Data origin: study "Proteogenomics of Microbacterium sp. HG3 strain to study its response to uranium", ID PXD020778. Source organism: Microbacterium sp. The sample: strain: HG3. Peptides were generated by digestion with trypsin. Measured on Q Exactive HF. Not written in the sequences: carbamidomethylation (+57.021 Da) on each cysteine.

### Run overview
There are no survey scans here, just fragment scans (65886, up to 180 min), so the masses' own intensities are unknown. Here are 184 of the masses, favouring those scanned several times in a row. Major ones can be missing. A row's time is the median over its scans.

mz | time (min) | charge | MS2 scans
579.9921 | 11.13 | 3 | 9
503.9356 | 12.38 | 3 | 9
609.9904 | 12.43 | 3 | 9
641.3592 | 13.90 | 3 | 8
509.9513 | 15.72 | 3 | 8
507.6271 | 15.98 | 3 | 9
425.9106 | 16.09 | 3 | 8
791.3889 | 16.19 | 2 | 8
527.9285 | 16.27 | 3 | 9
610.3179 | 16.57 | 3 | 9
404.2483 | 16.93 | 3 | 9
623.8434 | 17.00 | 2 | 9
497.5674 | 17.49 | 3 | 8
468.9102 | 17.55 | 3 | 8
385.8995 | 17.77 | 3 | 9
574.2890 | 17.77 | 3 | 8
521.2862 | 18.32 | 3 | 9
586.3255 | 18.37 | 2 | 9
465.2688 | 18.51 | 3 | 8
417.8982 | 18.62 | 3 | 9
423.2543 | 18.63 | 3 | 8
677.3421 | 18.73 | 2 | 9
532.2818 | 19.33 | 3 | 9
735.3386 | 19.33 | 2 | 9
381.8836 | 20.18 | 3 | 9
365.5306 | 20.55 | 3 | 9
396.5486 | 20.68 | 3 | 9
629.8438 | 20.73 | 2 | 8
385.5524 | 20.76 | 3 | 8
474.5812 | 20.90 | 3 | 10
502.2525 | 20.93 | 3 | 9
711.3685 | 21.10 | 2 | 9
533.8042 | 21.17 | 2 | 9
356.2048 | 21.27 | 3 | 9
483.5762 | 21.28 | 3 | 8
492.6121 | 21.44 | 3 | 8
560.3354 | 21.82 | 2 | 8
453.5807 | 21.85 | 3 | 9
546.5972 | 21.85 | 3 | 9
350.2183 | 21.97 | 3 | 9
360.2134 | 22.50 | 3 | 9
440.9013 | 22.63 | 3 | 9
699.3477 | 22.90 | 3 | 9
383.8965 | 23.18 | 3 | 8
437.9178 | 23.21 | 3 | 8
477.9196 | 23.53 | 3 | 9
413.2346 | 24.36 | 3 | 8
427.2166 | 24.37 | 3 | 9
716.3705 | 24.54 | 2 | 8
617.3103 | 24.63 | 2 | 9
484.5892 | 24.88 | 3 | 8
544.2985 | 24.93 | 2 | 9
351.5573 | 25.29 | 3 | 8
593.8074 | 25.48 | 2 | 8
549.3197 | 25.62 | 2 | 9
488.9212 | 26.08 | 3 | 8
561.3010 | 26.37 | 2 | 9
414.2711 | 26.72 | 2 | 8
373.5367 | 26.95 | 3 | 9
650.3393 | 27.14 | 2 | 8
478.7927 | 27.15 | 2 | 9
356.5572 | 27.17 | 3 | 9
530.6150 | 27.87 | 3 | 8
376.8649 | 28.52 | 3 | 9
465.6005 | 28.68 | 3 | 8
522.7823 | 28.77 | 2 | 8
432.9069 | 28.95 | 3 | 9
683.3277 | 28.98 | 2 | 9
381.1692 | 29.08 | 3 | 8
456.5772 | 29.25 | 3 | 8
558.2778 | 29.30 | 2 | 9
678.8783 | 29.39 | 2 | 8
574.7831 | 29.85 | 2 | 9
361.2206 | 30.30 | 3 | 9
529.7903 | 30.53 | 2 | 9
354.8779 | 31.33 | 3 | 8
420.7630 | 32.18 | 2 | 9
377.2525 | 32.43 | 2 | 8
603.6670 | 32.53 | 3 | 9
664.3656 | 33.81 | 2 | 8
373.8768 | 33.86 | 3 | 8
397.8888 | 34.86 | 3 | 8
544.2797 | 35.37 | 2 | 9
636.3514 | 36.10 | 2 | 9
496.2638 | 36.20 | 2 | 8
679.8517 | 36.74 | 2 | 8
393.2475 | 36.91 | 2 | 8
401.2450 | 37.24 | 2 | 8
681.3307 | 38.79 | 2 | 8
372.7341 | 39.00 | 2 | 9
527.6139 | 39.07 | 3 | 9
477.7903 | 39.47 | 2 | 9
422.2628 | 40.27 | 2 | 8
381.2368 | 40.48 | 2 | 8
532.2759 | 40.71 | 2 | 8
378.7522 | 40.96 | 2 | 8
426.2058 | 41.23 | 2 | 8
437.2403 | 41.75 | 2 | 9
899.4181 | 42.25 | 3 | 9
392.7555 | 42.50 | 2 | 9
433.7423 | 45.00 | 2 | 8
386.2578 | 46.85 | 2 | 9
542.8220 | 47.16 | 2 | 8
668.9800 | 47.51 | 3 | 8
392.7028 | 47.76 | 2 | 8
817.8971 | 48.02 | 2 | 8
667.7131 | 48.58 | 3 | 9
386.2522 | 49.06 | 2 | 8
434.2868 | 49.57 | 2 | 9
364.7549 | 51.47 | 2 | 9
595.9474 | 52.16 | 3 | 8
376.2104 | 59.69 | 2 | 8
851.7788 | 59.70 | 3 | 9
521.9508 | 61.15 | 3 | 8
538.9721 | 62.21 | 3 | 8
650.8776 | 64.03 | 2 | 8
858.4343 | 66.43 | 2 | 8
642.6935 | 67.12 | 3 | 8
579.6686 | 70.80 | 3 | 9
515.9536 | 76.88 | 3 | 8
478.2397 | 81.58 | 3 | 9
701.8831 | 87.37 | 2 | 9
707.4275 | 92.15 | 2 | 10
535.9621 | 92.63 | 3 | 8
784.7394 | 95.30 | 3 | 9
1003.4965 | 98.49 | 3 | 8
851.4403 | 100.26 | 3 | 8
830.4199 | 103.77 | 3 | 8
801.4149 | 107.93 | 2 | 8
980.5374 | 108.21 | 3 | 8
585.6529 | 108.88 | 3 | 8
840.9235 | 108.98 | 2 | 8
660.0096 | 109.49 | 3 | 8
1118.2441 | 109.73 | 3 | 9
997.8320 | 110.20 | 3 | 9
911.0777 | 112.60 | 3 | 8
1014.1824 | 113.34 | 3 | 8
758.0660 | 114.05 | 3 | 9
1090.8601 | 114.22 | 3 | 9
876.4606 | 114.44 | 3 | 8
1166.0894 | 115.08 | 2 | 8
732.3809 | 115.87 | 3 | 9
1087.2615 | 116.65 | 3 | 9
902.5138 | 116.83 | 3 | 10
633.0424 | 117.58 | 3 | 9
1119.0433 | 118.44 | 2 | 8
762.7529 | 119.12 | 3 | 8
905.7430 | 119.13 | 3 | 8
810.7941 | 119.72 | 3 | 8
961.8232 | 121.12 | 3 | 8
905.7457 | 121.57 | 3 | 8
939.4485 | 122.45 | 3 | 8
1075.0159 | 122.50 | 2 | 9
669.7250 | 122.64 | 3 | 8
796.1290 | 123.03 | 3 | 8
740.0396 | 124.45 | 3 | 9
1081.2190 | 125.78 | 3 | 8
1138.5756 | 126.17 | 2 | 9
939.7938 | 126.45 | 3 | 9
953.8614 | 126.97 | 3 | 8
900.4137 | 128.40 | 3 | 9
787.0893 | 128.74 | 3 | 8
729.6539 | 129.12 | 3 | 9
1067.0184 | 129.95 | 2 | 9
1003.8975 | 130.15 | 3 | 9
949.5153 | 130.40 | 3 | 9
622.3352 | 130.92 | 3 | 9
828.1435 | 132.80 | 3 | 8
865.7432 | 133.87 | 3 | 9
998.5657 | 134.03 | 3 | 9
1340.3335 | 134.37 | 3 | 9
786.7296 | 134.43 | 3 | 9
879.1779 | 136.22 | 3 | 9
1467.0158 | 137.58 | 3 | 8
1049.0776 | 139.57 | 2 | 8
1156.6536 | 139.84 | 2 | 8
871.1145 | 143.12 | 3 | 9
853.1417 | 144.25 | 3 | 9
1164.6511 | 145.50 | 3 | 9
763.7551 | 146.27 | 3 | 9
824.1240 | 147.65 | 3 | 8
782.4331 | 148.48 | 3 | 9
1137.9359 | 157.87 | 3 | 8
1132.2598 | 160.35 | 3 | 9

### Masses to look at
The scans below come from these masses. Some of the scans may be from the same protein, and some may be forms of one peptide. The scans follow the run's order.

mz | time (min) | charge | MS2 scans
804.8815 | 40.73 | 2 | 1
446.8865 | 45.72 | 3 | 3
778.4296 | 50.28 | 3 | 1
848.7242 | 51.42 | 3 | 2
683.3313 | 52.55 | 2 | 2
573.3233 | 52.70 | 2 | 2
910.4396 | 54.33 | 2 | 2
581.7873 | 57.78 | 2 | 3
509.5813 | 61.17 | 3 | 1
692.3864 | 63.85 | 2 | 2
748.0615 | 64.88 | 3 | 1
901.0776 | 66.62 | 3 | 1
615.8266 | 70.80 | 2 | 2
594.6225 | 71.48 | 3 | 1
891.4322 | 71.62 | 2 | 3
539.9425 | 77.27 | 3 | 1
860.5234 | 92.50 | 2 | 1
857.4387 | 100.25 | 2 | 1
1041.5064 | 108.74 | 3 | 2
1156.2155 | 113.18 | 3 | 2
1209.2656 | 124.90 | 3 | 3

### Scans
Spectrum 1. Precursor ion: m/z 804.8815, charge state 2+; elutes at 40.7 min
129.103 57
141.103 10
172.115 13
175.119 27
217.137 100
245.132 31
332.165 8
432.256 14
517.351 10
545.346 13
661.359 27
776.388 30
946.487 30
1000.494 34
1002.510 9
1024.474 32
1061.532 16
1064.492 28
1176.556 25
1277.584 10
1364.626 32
Peak annotations: y1 +R = 175.119, y4 +ASV = 432.256, y6 +TQ = 661.359, y7 +D = 776.388, y9 +GL = 946.487, y10 +D = 1061.532, y11 +D = 1176.556, y12 +T = 1277.584, y13 +S = 1364.626, b2 +ML = 245.132, b3 +S = 332.165, a2 = 217.137
Possible sequences:
- MLSTDDGLDTQASVR: firm

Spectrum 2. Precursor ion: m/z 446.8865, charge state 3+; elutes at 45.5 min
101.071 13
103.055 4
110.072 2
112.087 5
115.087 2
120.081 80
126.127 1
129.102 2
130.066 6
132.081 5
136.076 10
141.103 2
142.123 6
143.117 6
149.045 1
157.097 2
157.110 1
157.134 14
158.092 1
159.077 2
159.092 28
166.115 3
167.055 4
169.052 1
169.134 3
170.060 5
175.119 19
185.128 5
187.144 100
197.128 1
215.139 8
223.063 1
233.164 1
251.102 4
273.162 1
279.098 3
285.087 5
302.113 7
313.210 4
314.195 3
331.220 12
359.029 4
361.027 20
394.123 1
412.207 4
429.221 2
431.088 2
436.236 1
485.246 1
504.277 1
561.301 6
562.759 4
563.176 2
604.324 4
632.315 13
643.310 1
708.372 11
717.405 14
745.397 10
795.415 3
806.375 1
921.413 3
Peak annotations: y1 +R = 175.119, y2 +R = 331.220, y2++ = 166.115, y4++ +VD = 273.162, y6++ +YD = 412.207, y8++ +WD = 562.759, b2 +TL = 215.139, y1-H2O = 157.110, y1-NH3 = 158.092, y2-H2O = 313.210, y2-NH3 = 314.195, y3-NH3 = 429.221, y5-NH3 = 643.310, y6-NH3 = 806.375, y7-NH3 = 921.413, b2-H2O = 197.128, a2 = 187.144, int(DY-CO) = 251.102, int(DY) = 279.098, int(WD) = 302.113, int(DYD) = 394.123, imm(R-NH3) = 112.087, imm(Y) = 136.076, imm(W) = 159.092
Possible sequences:
- TLWDYDVDRR: firm

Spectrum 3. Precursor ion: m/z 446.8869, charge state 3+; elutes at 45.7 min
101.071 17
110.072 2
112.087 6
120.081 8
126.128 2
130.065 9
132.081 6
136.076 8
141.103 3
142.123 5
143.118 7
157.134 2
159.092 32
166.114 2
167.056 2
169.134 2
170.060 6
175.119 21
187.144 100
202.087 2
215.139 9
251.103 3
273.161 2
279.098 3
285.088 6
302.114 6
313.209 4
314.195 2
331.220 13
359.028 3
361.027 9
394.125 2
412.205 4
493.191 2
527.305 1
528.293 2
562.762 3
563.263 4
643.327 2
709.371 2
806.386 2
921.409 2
Same precursor as scan 2 and at about the same time. Shared peaks include that scan's b2, y1, y2, y2++, y4++, y6++ and y8++.
Peak annotations: y1 +R = 175.119, y2 +R = 331.220, y2++ = 166.114, y4++ +VD = 273.161, y6++ +YD = 412.205, y8++ +WD = 562.762, b2 +TL = 215.139, y2-H2O = 313.209, y2-NH3 = 314.195, y4-H2O = 527.305, y4-NH3 = 528.293, y6-NH3 = 806.386, y7-NH3 = 921.409, a2 = 187.144, int(DY-CO) = 251.103, int(DY) = 279.098, int(WD) = 302.114, int(DYD) = 394.125, int(DYDV) = 493.191, imm(R-NH3) = 112.087, imm(Y) = 136.076, imm(W) = 159.092, y8++ iso1 = 563.263
Possible sequences:
- TLWDYDVDRR: firm

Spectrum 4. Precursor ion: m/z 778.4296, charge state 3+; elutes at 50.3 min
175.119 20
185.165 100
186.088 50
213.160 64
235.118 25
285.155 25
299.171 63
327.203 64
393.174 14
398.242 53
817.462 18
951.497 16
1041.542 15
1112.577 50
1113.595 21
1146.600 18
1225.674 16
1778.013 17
Peak annotations: y1 +R = 175.119, y7 = 817.462, y9 +SH = 1041.542, y10 +A = 1112.577, y11 +L = 1225.674, b2 +IV = 213.160, b3 +N = 327.203, b4 +A = 398.242, a2 = 185.165, int(NA) = 186.088, int(PH) = 235.118, int(VNA) = 285.155, int(NAL) = 299.171
Possible sequences:
- IVNALLYSPHLASHQTLVNSR: good

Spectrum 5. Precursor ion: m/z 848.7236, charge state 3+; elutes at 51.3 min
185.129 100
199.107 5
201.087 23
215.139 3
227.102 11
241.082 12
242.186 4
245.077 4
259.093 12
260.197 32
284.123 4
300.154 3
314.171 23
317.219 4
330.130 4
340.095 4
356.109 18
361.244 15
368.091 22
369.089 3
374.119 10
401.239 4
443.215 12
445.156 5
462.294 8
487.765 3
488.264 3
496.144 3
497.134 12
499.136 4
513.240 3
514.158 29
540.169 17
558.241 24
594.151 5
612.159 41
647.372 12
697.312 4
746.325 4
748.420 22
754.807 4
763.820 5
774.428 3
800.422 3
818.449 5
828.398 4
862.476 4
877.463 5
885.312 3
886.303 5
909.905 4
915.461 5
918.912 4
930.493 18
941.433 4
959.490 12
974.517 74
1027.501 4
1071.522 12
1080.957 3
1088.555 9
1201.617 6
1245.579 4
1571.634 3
Peak annotations: no assignments
Possible sequences: unknown

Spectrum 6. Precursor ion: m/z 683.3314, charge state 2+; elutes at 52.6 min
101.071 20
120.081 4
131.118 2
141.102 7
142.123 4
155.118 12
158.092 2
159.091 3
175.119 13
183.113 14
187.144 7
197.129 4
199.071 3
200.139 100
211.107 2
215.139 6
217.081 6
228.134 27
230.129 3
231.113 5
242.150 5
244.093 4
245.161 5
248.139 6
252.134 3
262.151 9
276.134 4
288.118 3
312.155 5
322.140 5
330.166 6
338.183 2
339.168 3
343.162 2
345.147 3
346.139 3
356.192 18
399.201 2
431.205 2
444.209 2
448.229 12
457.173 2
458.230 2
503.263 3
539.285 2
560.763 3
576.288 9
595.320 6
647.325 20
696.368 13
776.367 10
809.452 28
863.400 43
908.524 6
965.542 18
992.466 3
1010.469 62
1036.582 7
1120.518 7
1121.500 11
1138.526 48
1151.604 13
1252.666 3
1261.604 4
Peak annotations: y1 +R = 175.119, y2 +S = 262.151, y3 +W = 448.229, y4 +Q = 576.288, y5 +A = 647.325, y6 +E = 776.367, y7 +S = 863.400, y8 +F = 1010.469, y9 +Q = 1138.526, b2 +NI = 228.134, b3 +Q = 356.192, b4 +F = 503.263, y1-NH3 = 158.092, y3-NH3 = 431.205, y8-H2O = 992.466, y9-H2O = 1120.518, y9-NH3 = 1121.500, y9-H2O++ = 560.763, b2-NH3 = 211.107, b3-H2O = 338.183, b3-NH3 = 339.168, a2 = 200.139, int(SE-H2O) = 199.071, int(SE) = 217.081, int(IQ) = 242.150, int(QF-CO) = 248.139, int(QF) = 276.134, int(SEA) = 288.118, imm(Q) = 101.071, imm(F) = 120.081, imm(W) = 159.091
Possible sequences:
- NIQFSEAQWSR: firm
Source protein: Fumarylacetoacetate hydrolase family protein (PWF71_09760, A0AAJ5V8H9, Microbacterium maritypicum)

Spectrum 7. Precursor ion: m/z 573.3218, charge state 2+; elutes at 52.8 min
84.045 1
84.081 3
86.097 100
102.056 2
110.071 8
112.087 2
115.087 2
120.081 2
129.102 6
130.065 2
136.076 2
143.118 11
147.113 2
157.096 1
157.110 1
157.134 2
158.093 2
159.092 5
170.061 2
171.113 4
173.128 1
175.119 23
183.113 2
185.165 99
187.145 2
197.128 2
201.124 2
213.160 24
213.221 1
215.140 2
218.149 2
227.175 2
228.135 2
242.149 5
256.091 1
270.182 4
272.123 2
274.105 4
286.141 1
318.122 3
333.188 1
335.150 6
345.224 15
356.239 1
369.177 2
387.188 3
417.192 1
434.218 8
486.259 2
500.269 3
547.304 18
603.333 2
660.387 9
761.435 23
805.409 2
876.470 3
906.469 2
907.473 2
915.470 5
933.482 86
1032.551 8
Peak annotations: y1 +R = 175.119, y2 +C = 335.150, y3 +V = 434.218, y4 +L = 547.304, y5 +I = 660.387, y6 +T = 761.435, y7 +D = 876.470, y8 +G = 933.482, y9 +V = 1032.551, b2 +LV = 213.160, b3 +G = 270.182, b5 +DT = 486.259, y1-H2O = 157.110, y1-NH3 = 158.093, y2-NH3 = 318.122, y3-NH3 = 417.192, y8-H2O = 915.470, a2 = 185.165, int(VG-CO) = 129.102, int(VG) = 157.096, int(TI-CO) = 187.145, int(TI-H2O) = 197.128, int(TI) = 215.140, int(IL) = 227.175, int(GDT-H2O) = 256.091, int(VGD) = 272.123, int(GDT) = 274.105, int(GDTI) = 387.188, imm(L/I) = 86.097, imm(R-NH3) = 112.087
Possible sequences:
- LVGDTILVCR: firm
Source protein: Ferritin-like domain-containing protein (NMQ05_11680, A0ACD4B2P1, Microbacterium maritypicum)

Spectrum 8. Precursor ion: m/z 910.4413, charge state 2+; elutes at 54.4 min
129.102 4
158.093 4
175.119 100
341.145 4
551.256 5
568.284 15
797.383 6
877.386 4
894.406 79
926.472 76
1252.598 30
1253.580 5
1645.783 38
Peak annotations: y1 +R = 175.119, y8 = 926.472, y11 +PND = 1252.598, b3 +PEN = 341.145, b5 +AR = 568.284, b8 +PND = 894.406, y1-NH3 = 158.093, b5-NH3 = 551.256, b8-NH3 = 877.386
Possible sequences:
- PENARPNDGFALFTDR: good
Source protein: Threonine--tRNA ligase (thrS, A0AAD3X8C7, Microbacterium maritypicum)

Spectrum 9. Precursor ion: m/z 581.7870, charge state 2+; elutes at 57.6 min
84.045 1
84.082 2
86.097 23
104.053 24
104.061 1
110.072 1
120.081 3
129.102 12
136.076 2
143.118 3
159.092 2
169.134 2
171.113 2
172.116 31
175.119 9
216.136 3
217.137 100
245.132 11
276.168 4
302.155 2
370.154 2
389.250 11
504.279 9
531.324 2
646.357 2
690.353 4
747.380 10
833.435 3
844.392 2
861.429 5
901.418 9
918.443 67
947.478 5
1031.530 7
Peak annotations: y1 +R = 175.119, y2 +T = 276.168, y3 +L = 389.250, y4 +D = 504.279, y5 +W = 690.353, y6 +G = 747.380, y7 +N = 861.429, y8 +G = 918.443, y9 +I = 1031.530, b2 +MI = 245.132, b3 +G = 302.155, y7-NH3 = 844.392, y8-NH3 = 901.418, a2 = 217.137, int(IG-CO) = 143.118, int(IG) = 171.113, imm(L/I) = 86.097, imm(M) = 104.053, imm(W) = 159.092
Possible sequences:
- MIGNGWDLTR: firm
Source protein: Threonine--tRNA ligase (thrS, A0AAD3X8C7, Microbacterium maritypicum)

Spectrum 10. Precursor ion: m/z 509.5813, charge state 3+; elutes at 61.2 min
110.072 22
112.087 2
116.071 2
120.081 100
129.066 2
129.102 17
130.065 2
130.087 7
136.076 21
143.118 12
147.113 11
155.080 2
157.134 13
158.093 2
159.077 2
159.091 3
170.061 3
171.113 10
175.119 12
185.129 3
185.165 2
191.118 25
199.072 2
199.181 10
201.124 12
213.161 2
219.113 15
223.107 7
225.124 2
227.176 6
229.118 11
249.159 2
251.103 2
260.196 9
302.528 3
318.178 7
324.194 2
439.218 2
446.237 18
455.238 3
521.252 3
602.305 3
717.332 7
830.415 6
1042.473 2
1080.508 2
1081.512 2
Peak annotations: y1 +K = 147.113, y4 +HGN = 455.238, y5 +F = 602.305, y6 +D = 717.332, y7 +L = 830.415, y9 +SY = 1080.508, b2 +FA = 219.113, b3 +V = 318.178, y1-H2O = 129.102, y1-NH3 = 130.087, a2 = 191.118, int(AV-CO) = 143.118, int(AV) = 171.113, int(VE-CO) = 201.124, int(SY-CO) = 223.107, int(VE) = 229.118, int(SY) = 251.103, imm(H) = 110.072, imm(F) = 120.081, imm(Y) = 136.076, y9 iso1 = 1081.512
Possible sequences:
- FAVESYLDFHGNK: firm
Source protein: Homoserine O-acetyltransferase (metXA, A0AAD3X5Y3, Microbacterium maritypicum)

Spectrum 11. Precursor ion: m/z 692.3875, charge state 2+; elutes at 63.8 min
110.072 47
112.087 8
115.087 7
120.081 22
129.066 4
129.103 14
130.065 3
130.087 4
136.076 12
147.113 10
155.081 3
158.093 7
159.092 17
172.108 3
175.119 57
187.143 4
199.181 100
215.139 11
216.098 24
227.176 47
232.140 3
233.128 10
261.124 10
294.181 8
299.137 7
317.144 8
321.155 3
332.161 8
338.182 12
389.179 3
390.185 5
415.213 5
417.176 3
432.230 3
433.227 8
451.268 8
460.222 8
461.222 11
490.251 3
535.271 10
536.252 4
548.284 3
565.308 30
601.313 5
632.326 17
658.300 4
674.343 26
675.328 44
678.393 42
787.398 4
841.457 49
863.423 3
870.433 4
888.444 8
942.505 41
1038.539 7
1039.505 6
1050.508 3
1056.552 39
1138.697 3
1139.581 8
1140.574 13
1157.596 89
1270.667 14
Peak annotations: y1 +R = 175.119, y2 +Y = 338.182, y3 +I = 451.268, y4 +N = 565.308, y5 +I = 678.393, y6 +Y = 841.457, y7 +T = 942.505, y8 +N = 1056.552, y9 +T = 1157.596, b2 +IL = 227.176, y1-NH3 = 158.093, y2-NH3 = 321.155, y4-NH3 = 548.284, y8-H2O = 1038.539, y9-H2O = 1139.581, y9-NH3 = 1140.574, a2 = 199.181, int(LT-CO) = 187.143, int(LT) = 215.139, int(TN) = 216.098, int(TNT-H2O) = 299.137, int(TNT) = 317.144, imm(R-NH3) = 112.087, imm(Y) = 136.076
Possible sequences:
- ILTNTYINIYR: firm
Source protein: Sigma-70 family RNA polymerase sigma factor (NMQ05_11200, A0ACD4BC03, Microbacterium maritypicum)

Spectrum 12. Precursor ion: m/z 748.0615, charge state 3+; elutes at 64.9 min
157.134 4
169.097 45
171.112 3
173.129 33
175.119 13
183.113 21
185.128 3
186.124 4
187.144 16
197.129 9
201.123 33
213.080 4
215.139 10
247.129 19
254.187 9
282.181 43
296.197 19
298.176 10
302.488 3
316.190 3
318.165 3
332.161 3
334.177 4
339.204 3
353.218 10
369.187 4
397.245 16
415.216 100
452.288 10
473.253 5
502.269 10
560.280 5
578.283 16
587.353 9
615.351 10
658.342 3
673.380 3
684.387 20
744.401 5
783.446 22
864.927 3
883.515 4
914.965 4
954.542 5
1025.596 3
Peak annotations: y1 +R = 175.119, y4 +SPN = 473.253, y5 +S = 560.280, y7 +AL = 744.401, y16++ = 864.927, b2 +VT = 201.123, y3-NH3 = 369.187, b2-H2O = 183.113, b3-H2O = 296.197, b4-H2O = 397.245, a2 = 173.129, int(TLT-H2O) = 298.176, int(TLT) = 316.190
Possible sequences:
- VTLTVADLDGEREVALSSPNR: good

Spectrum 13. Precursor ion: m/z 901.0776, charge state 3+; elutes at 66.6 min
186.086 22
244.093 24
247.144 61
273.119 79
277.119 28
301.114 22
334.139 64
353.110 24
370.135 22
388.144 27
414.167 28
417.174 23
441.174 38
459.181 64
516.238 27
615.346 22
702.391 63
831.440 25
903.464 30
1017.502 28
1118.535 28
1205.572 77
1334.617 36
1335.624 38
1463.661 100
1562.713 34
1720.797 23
Peak annotations: y6 = 615.346, y7 +S = 702.391, y8 +E = 831.440, y10 +DA = 1017.502, y11 +T = 1118.535, y12 +S = 1205.572, y13 +E = 1334.617, y14 +E = 1463.661, y15 +V = 1562.713, y17 +SA = 1720.797, b3 +SGQ = 273.119, b4 +D = 388.144, b5 +A = 459.181, b4-H2O = 370.135, b5-H2O = 441.174, int(GQ) = 186.086, int(QD) = 244.093, int(FV) = 247.144, int(FE) = 277.119, int(GQD) = 301.114, int(DAF) = 334.139, y13 iso1 = 1335.624
Possible sequences:
- SGQDAFVFESAVEESTDAESGSARPK: firm

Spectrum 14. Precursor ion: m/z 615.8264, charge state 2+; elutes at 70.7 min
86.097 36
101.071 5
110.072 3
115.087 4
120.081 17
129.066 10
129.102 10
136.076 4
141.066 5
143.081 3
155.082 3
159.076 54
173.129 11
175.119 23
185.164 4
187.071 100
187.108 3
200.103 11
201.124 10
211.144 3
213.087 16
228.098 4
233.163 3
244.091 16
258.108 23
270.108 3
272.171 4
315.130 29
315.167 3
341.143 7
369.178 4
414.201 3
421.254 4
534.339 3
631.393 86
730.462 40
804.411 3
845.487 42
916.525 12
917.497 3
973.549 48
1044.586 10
Peak annotations: y1 +R = 175.119, y3 +FV = 421.254, y4 +L = 534.339, y5 +P = 631.393, y6 +V = 730.462, y7 +D = 845.487, y8 +A = 916.525, y9 +G = 973.549, y10 +A = 1044.586, b2 +DA = 187.071, b3 +A = 258.108, b4 +G = 315.130, a2 = 159.076, int(AG-CO) = 101.071, int(AA-CO) = 115.087, int(AG) = 129.066, int(AA) = 143.081, int(AAG) = 200.103, int(PL) = 211.144, int(GAD) = 244.091, imm(L/I) = 86.097, imm(F) = 120.081
Possible sequences:
- DAAGADVPLFVR: firm

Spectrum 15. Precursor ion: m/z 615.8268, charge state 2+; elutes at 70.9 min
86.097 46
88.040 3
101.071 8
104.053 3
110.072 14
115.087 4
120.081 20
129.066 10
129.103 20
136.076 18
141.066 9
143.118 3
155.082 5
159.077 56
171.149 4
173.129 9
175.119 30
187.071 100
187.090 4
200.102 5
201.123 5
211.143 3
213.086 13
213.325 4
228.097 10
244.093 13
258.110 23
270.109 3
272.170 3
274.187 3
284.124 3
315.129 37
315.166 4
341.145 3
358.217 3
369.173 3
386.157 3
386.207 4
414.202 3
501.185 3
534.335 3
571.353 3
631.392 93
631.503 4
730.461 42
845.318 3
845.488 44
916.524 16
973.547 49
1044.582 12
The same precursor as scan 14 and at about the same time. Shared peaks include scan 14's y1, y4, y5, y6, y7, y8, y9 and y10.
Peak annotations: y1 +R = 175.119, y2 +V = 274.187, y4 +LF = 534.335, y5 +P = 631.392, y6 +V = 730.461, y7 +D = 845.488, y8 +A = 916.524, y9 +G = 973.547, y10 +A = 1044.582, b2 +DA = 187.071, b3 +A = 258.110, b4 +G = 315.129, a1 = 88.040, a2 = 159.077, int(AG-CO) = 101.071, int(AG) = 129.066, int(AAG) = 200.102, int(PL) = 211.143, int(GAD) = 244.093, imm(L/I) = 86.097, imm(F) = 120.081
Possible sequences:
- DAAGADVPLFVR: firm

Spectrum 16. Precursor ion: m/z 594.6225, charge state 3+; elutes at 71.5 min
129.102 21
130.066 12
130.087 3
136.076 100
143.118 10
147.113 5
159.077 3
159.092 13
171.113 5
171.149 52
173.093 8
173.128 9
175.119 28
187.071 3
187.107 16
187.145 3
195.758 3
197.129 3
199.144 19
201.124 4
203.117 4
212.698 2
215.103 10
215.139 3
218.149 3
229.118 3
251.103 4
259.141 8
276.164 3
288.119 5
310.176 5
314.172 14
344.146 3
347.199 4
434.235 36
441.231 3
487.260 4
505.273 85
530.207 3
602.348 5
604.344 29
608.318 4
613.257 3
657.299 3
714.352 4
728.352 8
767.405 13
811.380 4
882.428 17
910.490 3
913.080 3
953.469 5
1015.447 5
Peak annotations: y1 +R = 175.119, y2 +T = 276.164, y3 +A = 347.199, y4 +S = 434.235, y5 +A = 505.273, y6 +V = 604.344, y7 +Y = 767.405, y8 +D = 882.428, y9 +A = 953.469, b2 +VV = 199.144, b3 +D = 314.172, b6 +VED = 657.299, b7 +A = 728.352, b10 +TAD = 1015.447, y2-NH3 = 259.141, y5-H2O = 487.260, b8-H2O = 811.380, a2 = 171.149, int(VA-CO) = 143.118, int(AS) = 159.077, int(VA) = 171.113, int(AT) = 173.093, int(DA) = 187.071, int(VD-CO) = 187.107, int(VE-CO) = 201.124, int(VD) = 215.103, int(VE) = 229.118, int(DAT) = 288.119, int(DVE) = 344.146, imm(Y) = 136.076
Possible sequences:
- VVDVEDATADYVASATR: firm

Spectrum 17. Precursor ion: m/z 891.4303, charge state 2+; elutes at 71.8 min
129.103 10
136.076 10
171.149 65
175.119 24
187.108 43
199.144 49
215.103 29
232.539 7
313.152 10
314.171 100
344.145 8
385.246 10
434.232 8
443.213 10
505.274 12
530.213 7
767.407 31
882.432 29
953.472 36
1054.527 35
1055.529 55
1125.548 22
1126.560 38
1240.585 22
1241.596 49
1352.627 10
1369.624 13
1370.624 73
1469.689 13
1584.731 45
The same neutral mass as scan 16, at another charge and at about the same time. Recurring here: that scan's b2, b3, y1, y4, y5, y7, y8 and y9.
Peak annotations: y1 +R = 175.119, y4 +SAT = 434.232, y5 +A = 505.274, y7 +YV = 767.407, y8 +D = 882.432, y9 +A = 953.472, y10 +T = 1054.527, y11 +A = 1125.548, y12 +D = 1240.585, y13 +E = 1369.624, b2 +VV = 199.144, b3 +D = 314.171, a2 = 171.149, int(VD-CO) = 187.108, int(VD) = 215.103, int(DVE) = 344.145, int(VDVE) = 443.213, imm(Y) = 136.076
Possible sequences:
- VVDVEDATADYVASATR: firm

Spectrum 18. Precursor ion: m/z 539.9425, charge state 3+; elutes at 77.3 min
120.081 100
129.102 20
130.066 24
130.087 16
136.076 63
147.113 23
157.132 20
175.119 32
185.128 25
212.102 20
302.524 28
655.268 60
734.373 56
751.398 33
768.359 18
Peak annotations: y1 +K = 147.113, y6 = 751.398, b2 +NP = 212.102, b7 = 655.268, b8 +L = 768.359, y1-H2O = 129.102, y1-NH3 = 130.087, y6-NH3 = 734.373, imm(F) = 120.081
Possible sequences:
- NPADAADLVQETFVK: good
Source protein: Sigma-70 family RNA polymerase sigma factor (NMQ05_11200, A0ACD4BC03, Microbacterium maritypicum)

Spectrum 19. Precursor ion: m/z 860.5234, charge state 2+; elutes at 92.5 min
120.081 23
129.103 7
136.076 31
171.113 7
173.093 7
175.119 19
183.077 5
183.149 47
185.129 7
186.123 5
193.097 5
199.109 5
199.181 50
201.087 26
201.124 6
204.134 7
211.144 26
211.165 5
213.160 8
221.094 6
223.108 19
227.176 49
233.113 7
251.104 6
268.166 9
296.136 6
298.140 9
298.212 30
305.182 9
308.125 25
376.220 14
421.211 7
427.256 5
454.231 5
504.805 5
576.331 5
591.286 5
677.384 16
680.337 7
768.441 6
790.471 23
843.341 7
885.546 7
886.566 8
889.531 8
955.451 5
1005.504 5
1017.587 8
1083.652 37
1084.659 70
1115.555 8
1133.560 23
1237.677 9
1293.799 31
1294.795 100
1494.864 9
Peak annotations: y1 +R = 175.119, y9 = 885.546, y11 +PT = 1083.652, y13 +PL = 1293.799, b2 +II = 227.176, b3 +A = 298.212, b4 +E = 427.256, a2 = 199.181, int(AEP) = 298.140
Possible sequences:
- IIAEPLPTGLGTLVAVR: good
Probably co-isolated: EAAATVHPDLQPLGYQVLTSIATGK [z=3] - b2 = 201.087, y2 = 204.134, y3 = 305.182, y4 = 376.220, y7 = 677.384, b7 = 680.337, y8 = 790.471, y9 = 889.531, b10 = 1005.504, b11 = 1133.560, y12 = 1237.677

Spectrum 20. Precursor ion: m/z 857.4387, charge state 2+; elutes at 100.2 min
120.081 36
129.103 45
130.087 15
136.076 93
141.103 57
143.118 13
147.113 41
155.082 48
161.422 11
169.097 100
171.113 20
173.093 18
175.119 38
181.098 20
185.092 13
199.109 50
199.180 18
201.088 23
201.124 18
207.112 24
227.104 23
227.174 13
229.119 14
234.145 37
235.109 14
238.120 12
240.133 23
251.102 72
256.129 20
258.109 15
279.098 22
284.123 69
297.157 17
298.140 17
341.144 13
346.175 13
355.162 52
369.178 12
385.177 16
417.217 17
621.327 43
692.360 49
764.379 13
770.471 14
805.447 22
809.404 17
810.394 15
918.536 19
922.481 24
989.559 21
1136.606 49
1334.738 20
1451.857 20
Peak annotations: y1 +K = 147.113, y5 = 621.327, y6 +A = 692.360, y7 +I = 805.447, y8 +L = 918.536, y9 +A = 989.559, y12 +PTF = 1334.738, b2 +DY = 279.098, y1-H2O = 129.103, y1-NH3 = 130.087, a2 = 251.102, int(APD) = 284.123, int(PTF) = 346.175, imm(F) = 120.081, imm(Y) = 136.076
Possible sequences:
- DYTPTFALIAPDVYK: firm

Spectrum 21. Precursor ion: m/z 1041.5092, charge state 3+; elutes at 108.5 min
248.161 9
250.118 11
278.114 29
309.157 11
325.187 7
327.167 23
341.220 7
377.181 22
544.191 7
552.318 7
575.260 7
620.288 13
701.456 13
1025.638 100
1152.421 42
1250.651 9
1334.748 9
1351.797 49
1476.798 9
Peak annotations: y2 +TK = 248.161, y6 = 701.456, y9 +PNI = 1025.638, y12 +PTQ = 1351.797, b2 +NY = 278.114, b3 +V = 377.181, b5 +GW = 620.288, a2 = 250.118, int(PTQ-H2O) = 309.157, int(PNI) = 325.187, int(PTQ) = 327.167, int(IVQ) = 341.220, int(PSEDD) = 544.191, int(PNIVQ) = 552.318
Possible sequences:
- NYVGWPSEDDTYASADPTQPNIVQILTK: good

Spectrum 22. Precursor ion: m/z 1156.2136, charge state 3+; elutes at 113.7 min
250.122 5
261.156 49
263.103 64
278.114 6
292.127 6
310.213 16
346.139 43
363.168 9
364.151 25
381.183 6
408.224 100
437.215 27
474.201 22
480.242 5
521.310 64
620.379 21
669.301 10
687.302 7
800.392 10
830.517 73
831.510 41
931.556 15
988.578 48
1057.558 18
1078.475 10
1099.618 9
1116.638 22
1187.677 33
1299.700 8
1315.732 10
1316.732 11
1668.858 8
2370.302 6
Peak annotations: y3 +GGK = 261.156, y4 +F = 408.224, y5 +I = 521.310, y6 +V = 620.379, y8 +PL = 830.517, y9 +T = 931.556, y10 +G = 988.578, y11 +Q = 1116.638, y12 +A = 1187.677, y13 +Q = 1315.732, b2 +DF = 263.103, b3 +T = 364.151, y11-NH3 = 1099.618, b3-H2O = 346.139, b4-H2O = 474.201, int(NY) = 278.114, int(YQ) = 292.127, int(PLV) = 310.213, int(YQA) = 363.168, int(PGGPQ) = 437.215, y13 iso1 = 1316.732
Possible sequences:
- DFTQPGGPQSYIYDASM(+15.99)NYQAQGTPLVIFGGK: good

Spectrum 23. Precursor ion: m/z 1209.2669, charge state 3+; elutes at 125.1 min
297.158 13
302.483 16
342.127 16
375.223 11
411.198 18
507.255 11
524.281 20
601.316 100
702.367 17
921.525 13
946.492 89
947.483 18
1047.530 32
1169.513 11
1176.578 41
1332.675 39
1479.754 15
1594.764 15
Peak annotations: y3 +DIK = 375.223, y5 +PE = 601.316, y6 +T = 702.367, y8 +PF = 946.492, y9 +T = 1047.530, y10 +E = 1176.578, y12 +GV = 1332.675, y13 +F = 1479.754, y14 +D = 1594.764, b5 = 524.281, b9 = 921.525, b5-NH3 = 507.255, int(PQA) = 297.158, int(PED) = 342.127, int(NPQA) = 411.198
Possible sequences:
- INPQANLGIGPPITDGFYYDFGVETPFTPEDIK: good
Source protein: a variant or close relative of Threonine--tRNA ligase (thrS, A0AAD3X8C7, Microbacterium maritypicum)

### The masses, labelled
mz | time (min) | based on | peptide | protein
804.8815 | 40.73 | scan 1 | MLSTDDGLDTQASVR | -
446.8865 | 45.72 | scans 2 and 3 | TLWDYDVDRR | -
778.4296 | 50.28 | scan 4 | IVNALLYSPHLASHQTLVNSR | -
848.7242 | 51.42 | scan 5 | unknown | -
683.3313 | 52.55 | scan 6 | NIQFSEAQWSR | Fumarylacetoacetate hydrolase family protein (A0AAJ5V8H9)
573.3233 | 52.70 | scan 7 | LVGDTILVCR | Ferritin-like domain-containing protein (A0ACD4B2P1)
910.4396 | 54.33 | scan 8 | PENARPNDGFALFTDR | thrS
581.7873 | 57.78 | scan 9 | MIGNGWDLTR | thrS
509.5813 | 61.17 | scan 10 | FAVESYLDFHGNK | metXA
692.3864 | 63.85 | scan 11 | ILTNTYINIYR | Sigma-70 family RNA polymerase sigma factor (A0ACD4BC03)
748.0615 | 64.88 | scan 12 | VTLTVADLDGEREVALSSPNR | -
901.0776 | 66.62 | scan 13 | SGQDAFVFESAVEESTDAESGSARPK | -
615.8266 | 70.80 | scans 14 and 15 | DAAGADVPLFVR | -
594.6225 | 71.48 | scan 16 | VVDVEDATADYVASATR | -
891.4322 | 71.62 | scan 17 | VVDVEDATADYVASATR | -
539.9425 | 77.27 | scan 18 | NPADAADLVQETFVK | Sigma-70 family RNA polymerase sigma factor (A0ACD4BC03)
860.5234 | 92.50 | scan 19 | IIAEPLPTGLGTLVAVR | -
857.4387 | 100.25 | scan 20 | DYTPTFALIAPDVYK | -
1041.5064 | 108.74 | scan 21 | NYVGWPSEDDTYASADPTQPNIVQILTK | -
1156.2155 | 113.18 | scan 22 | DFTQPGGPQSYIYDASM(+15.99)NYQAQGTPLVIFGGK | -
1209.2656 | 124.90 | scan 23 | INPQANLGIGPPITDGFYYDFGVETPFTPEDIK | a variant or close relative of thrS

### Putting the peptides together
- Scans 8, 9 and 23: 3 peptides of Threonine--tRNA ligase (thrS, A0AAD3X8C7, Microbacterium maritypicum) or of its close relatives.
- Scans 11 and 18: 2 peptides of Sigma-70 family RNA polymerase sigma factor (NMQ05_11200, A0ACD4BC03, Microbacterium maritypicum). These scans cover residues 39-53 and 74-84 of its 202 residues.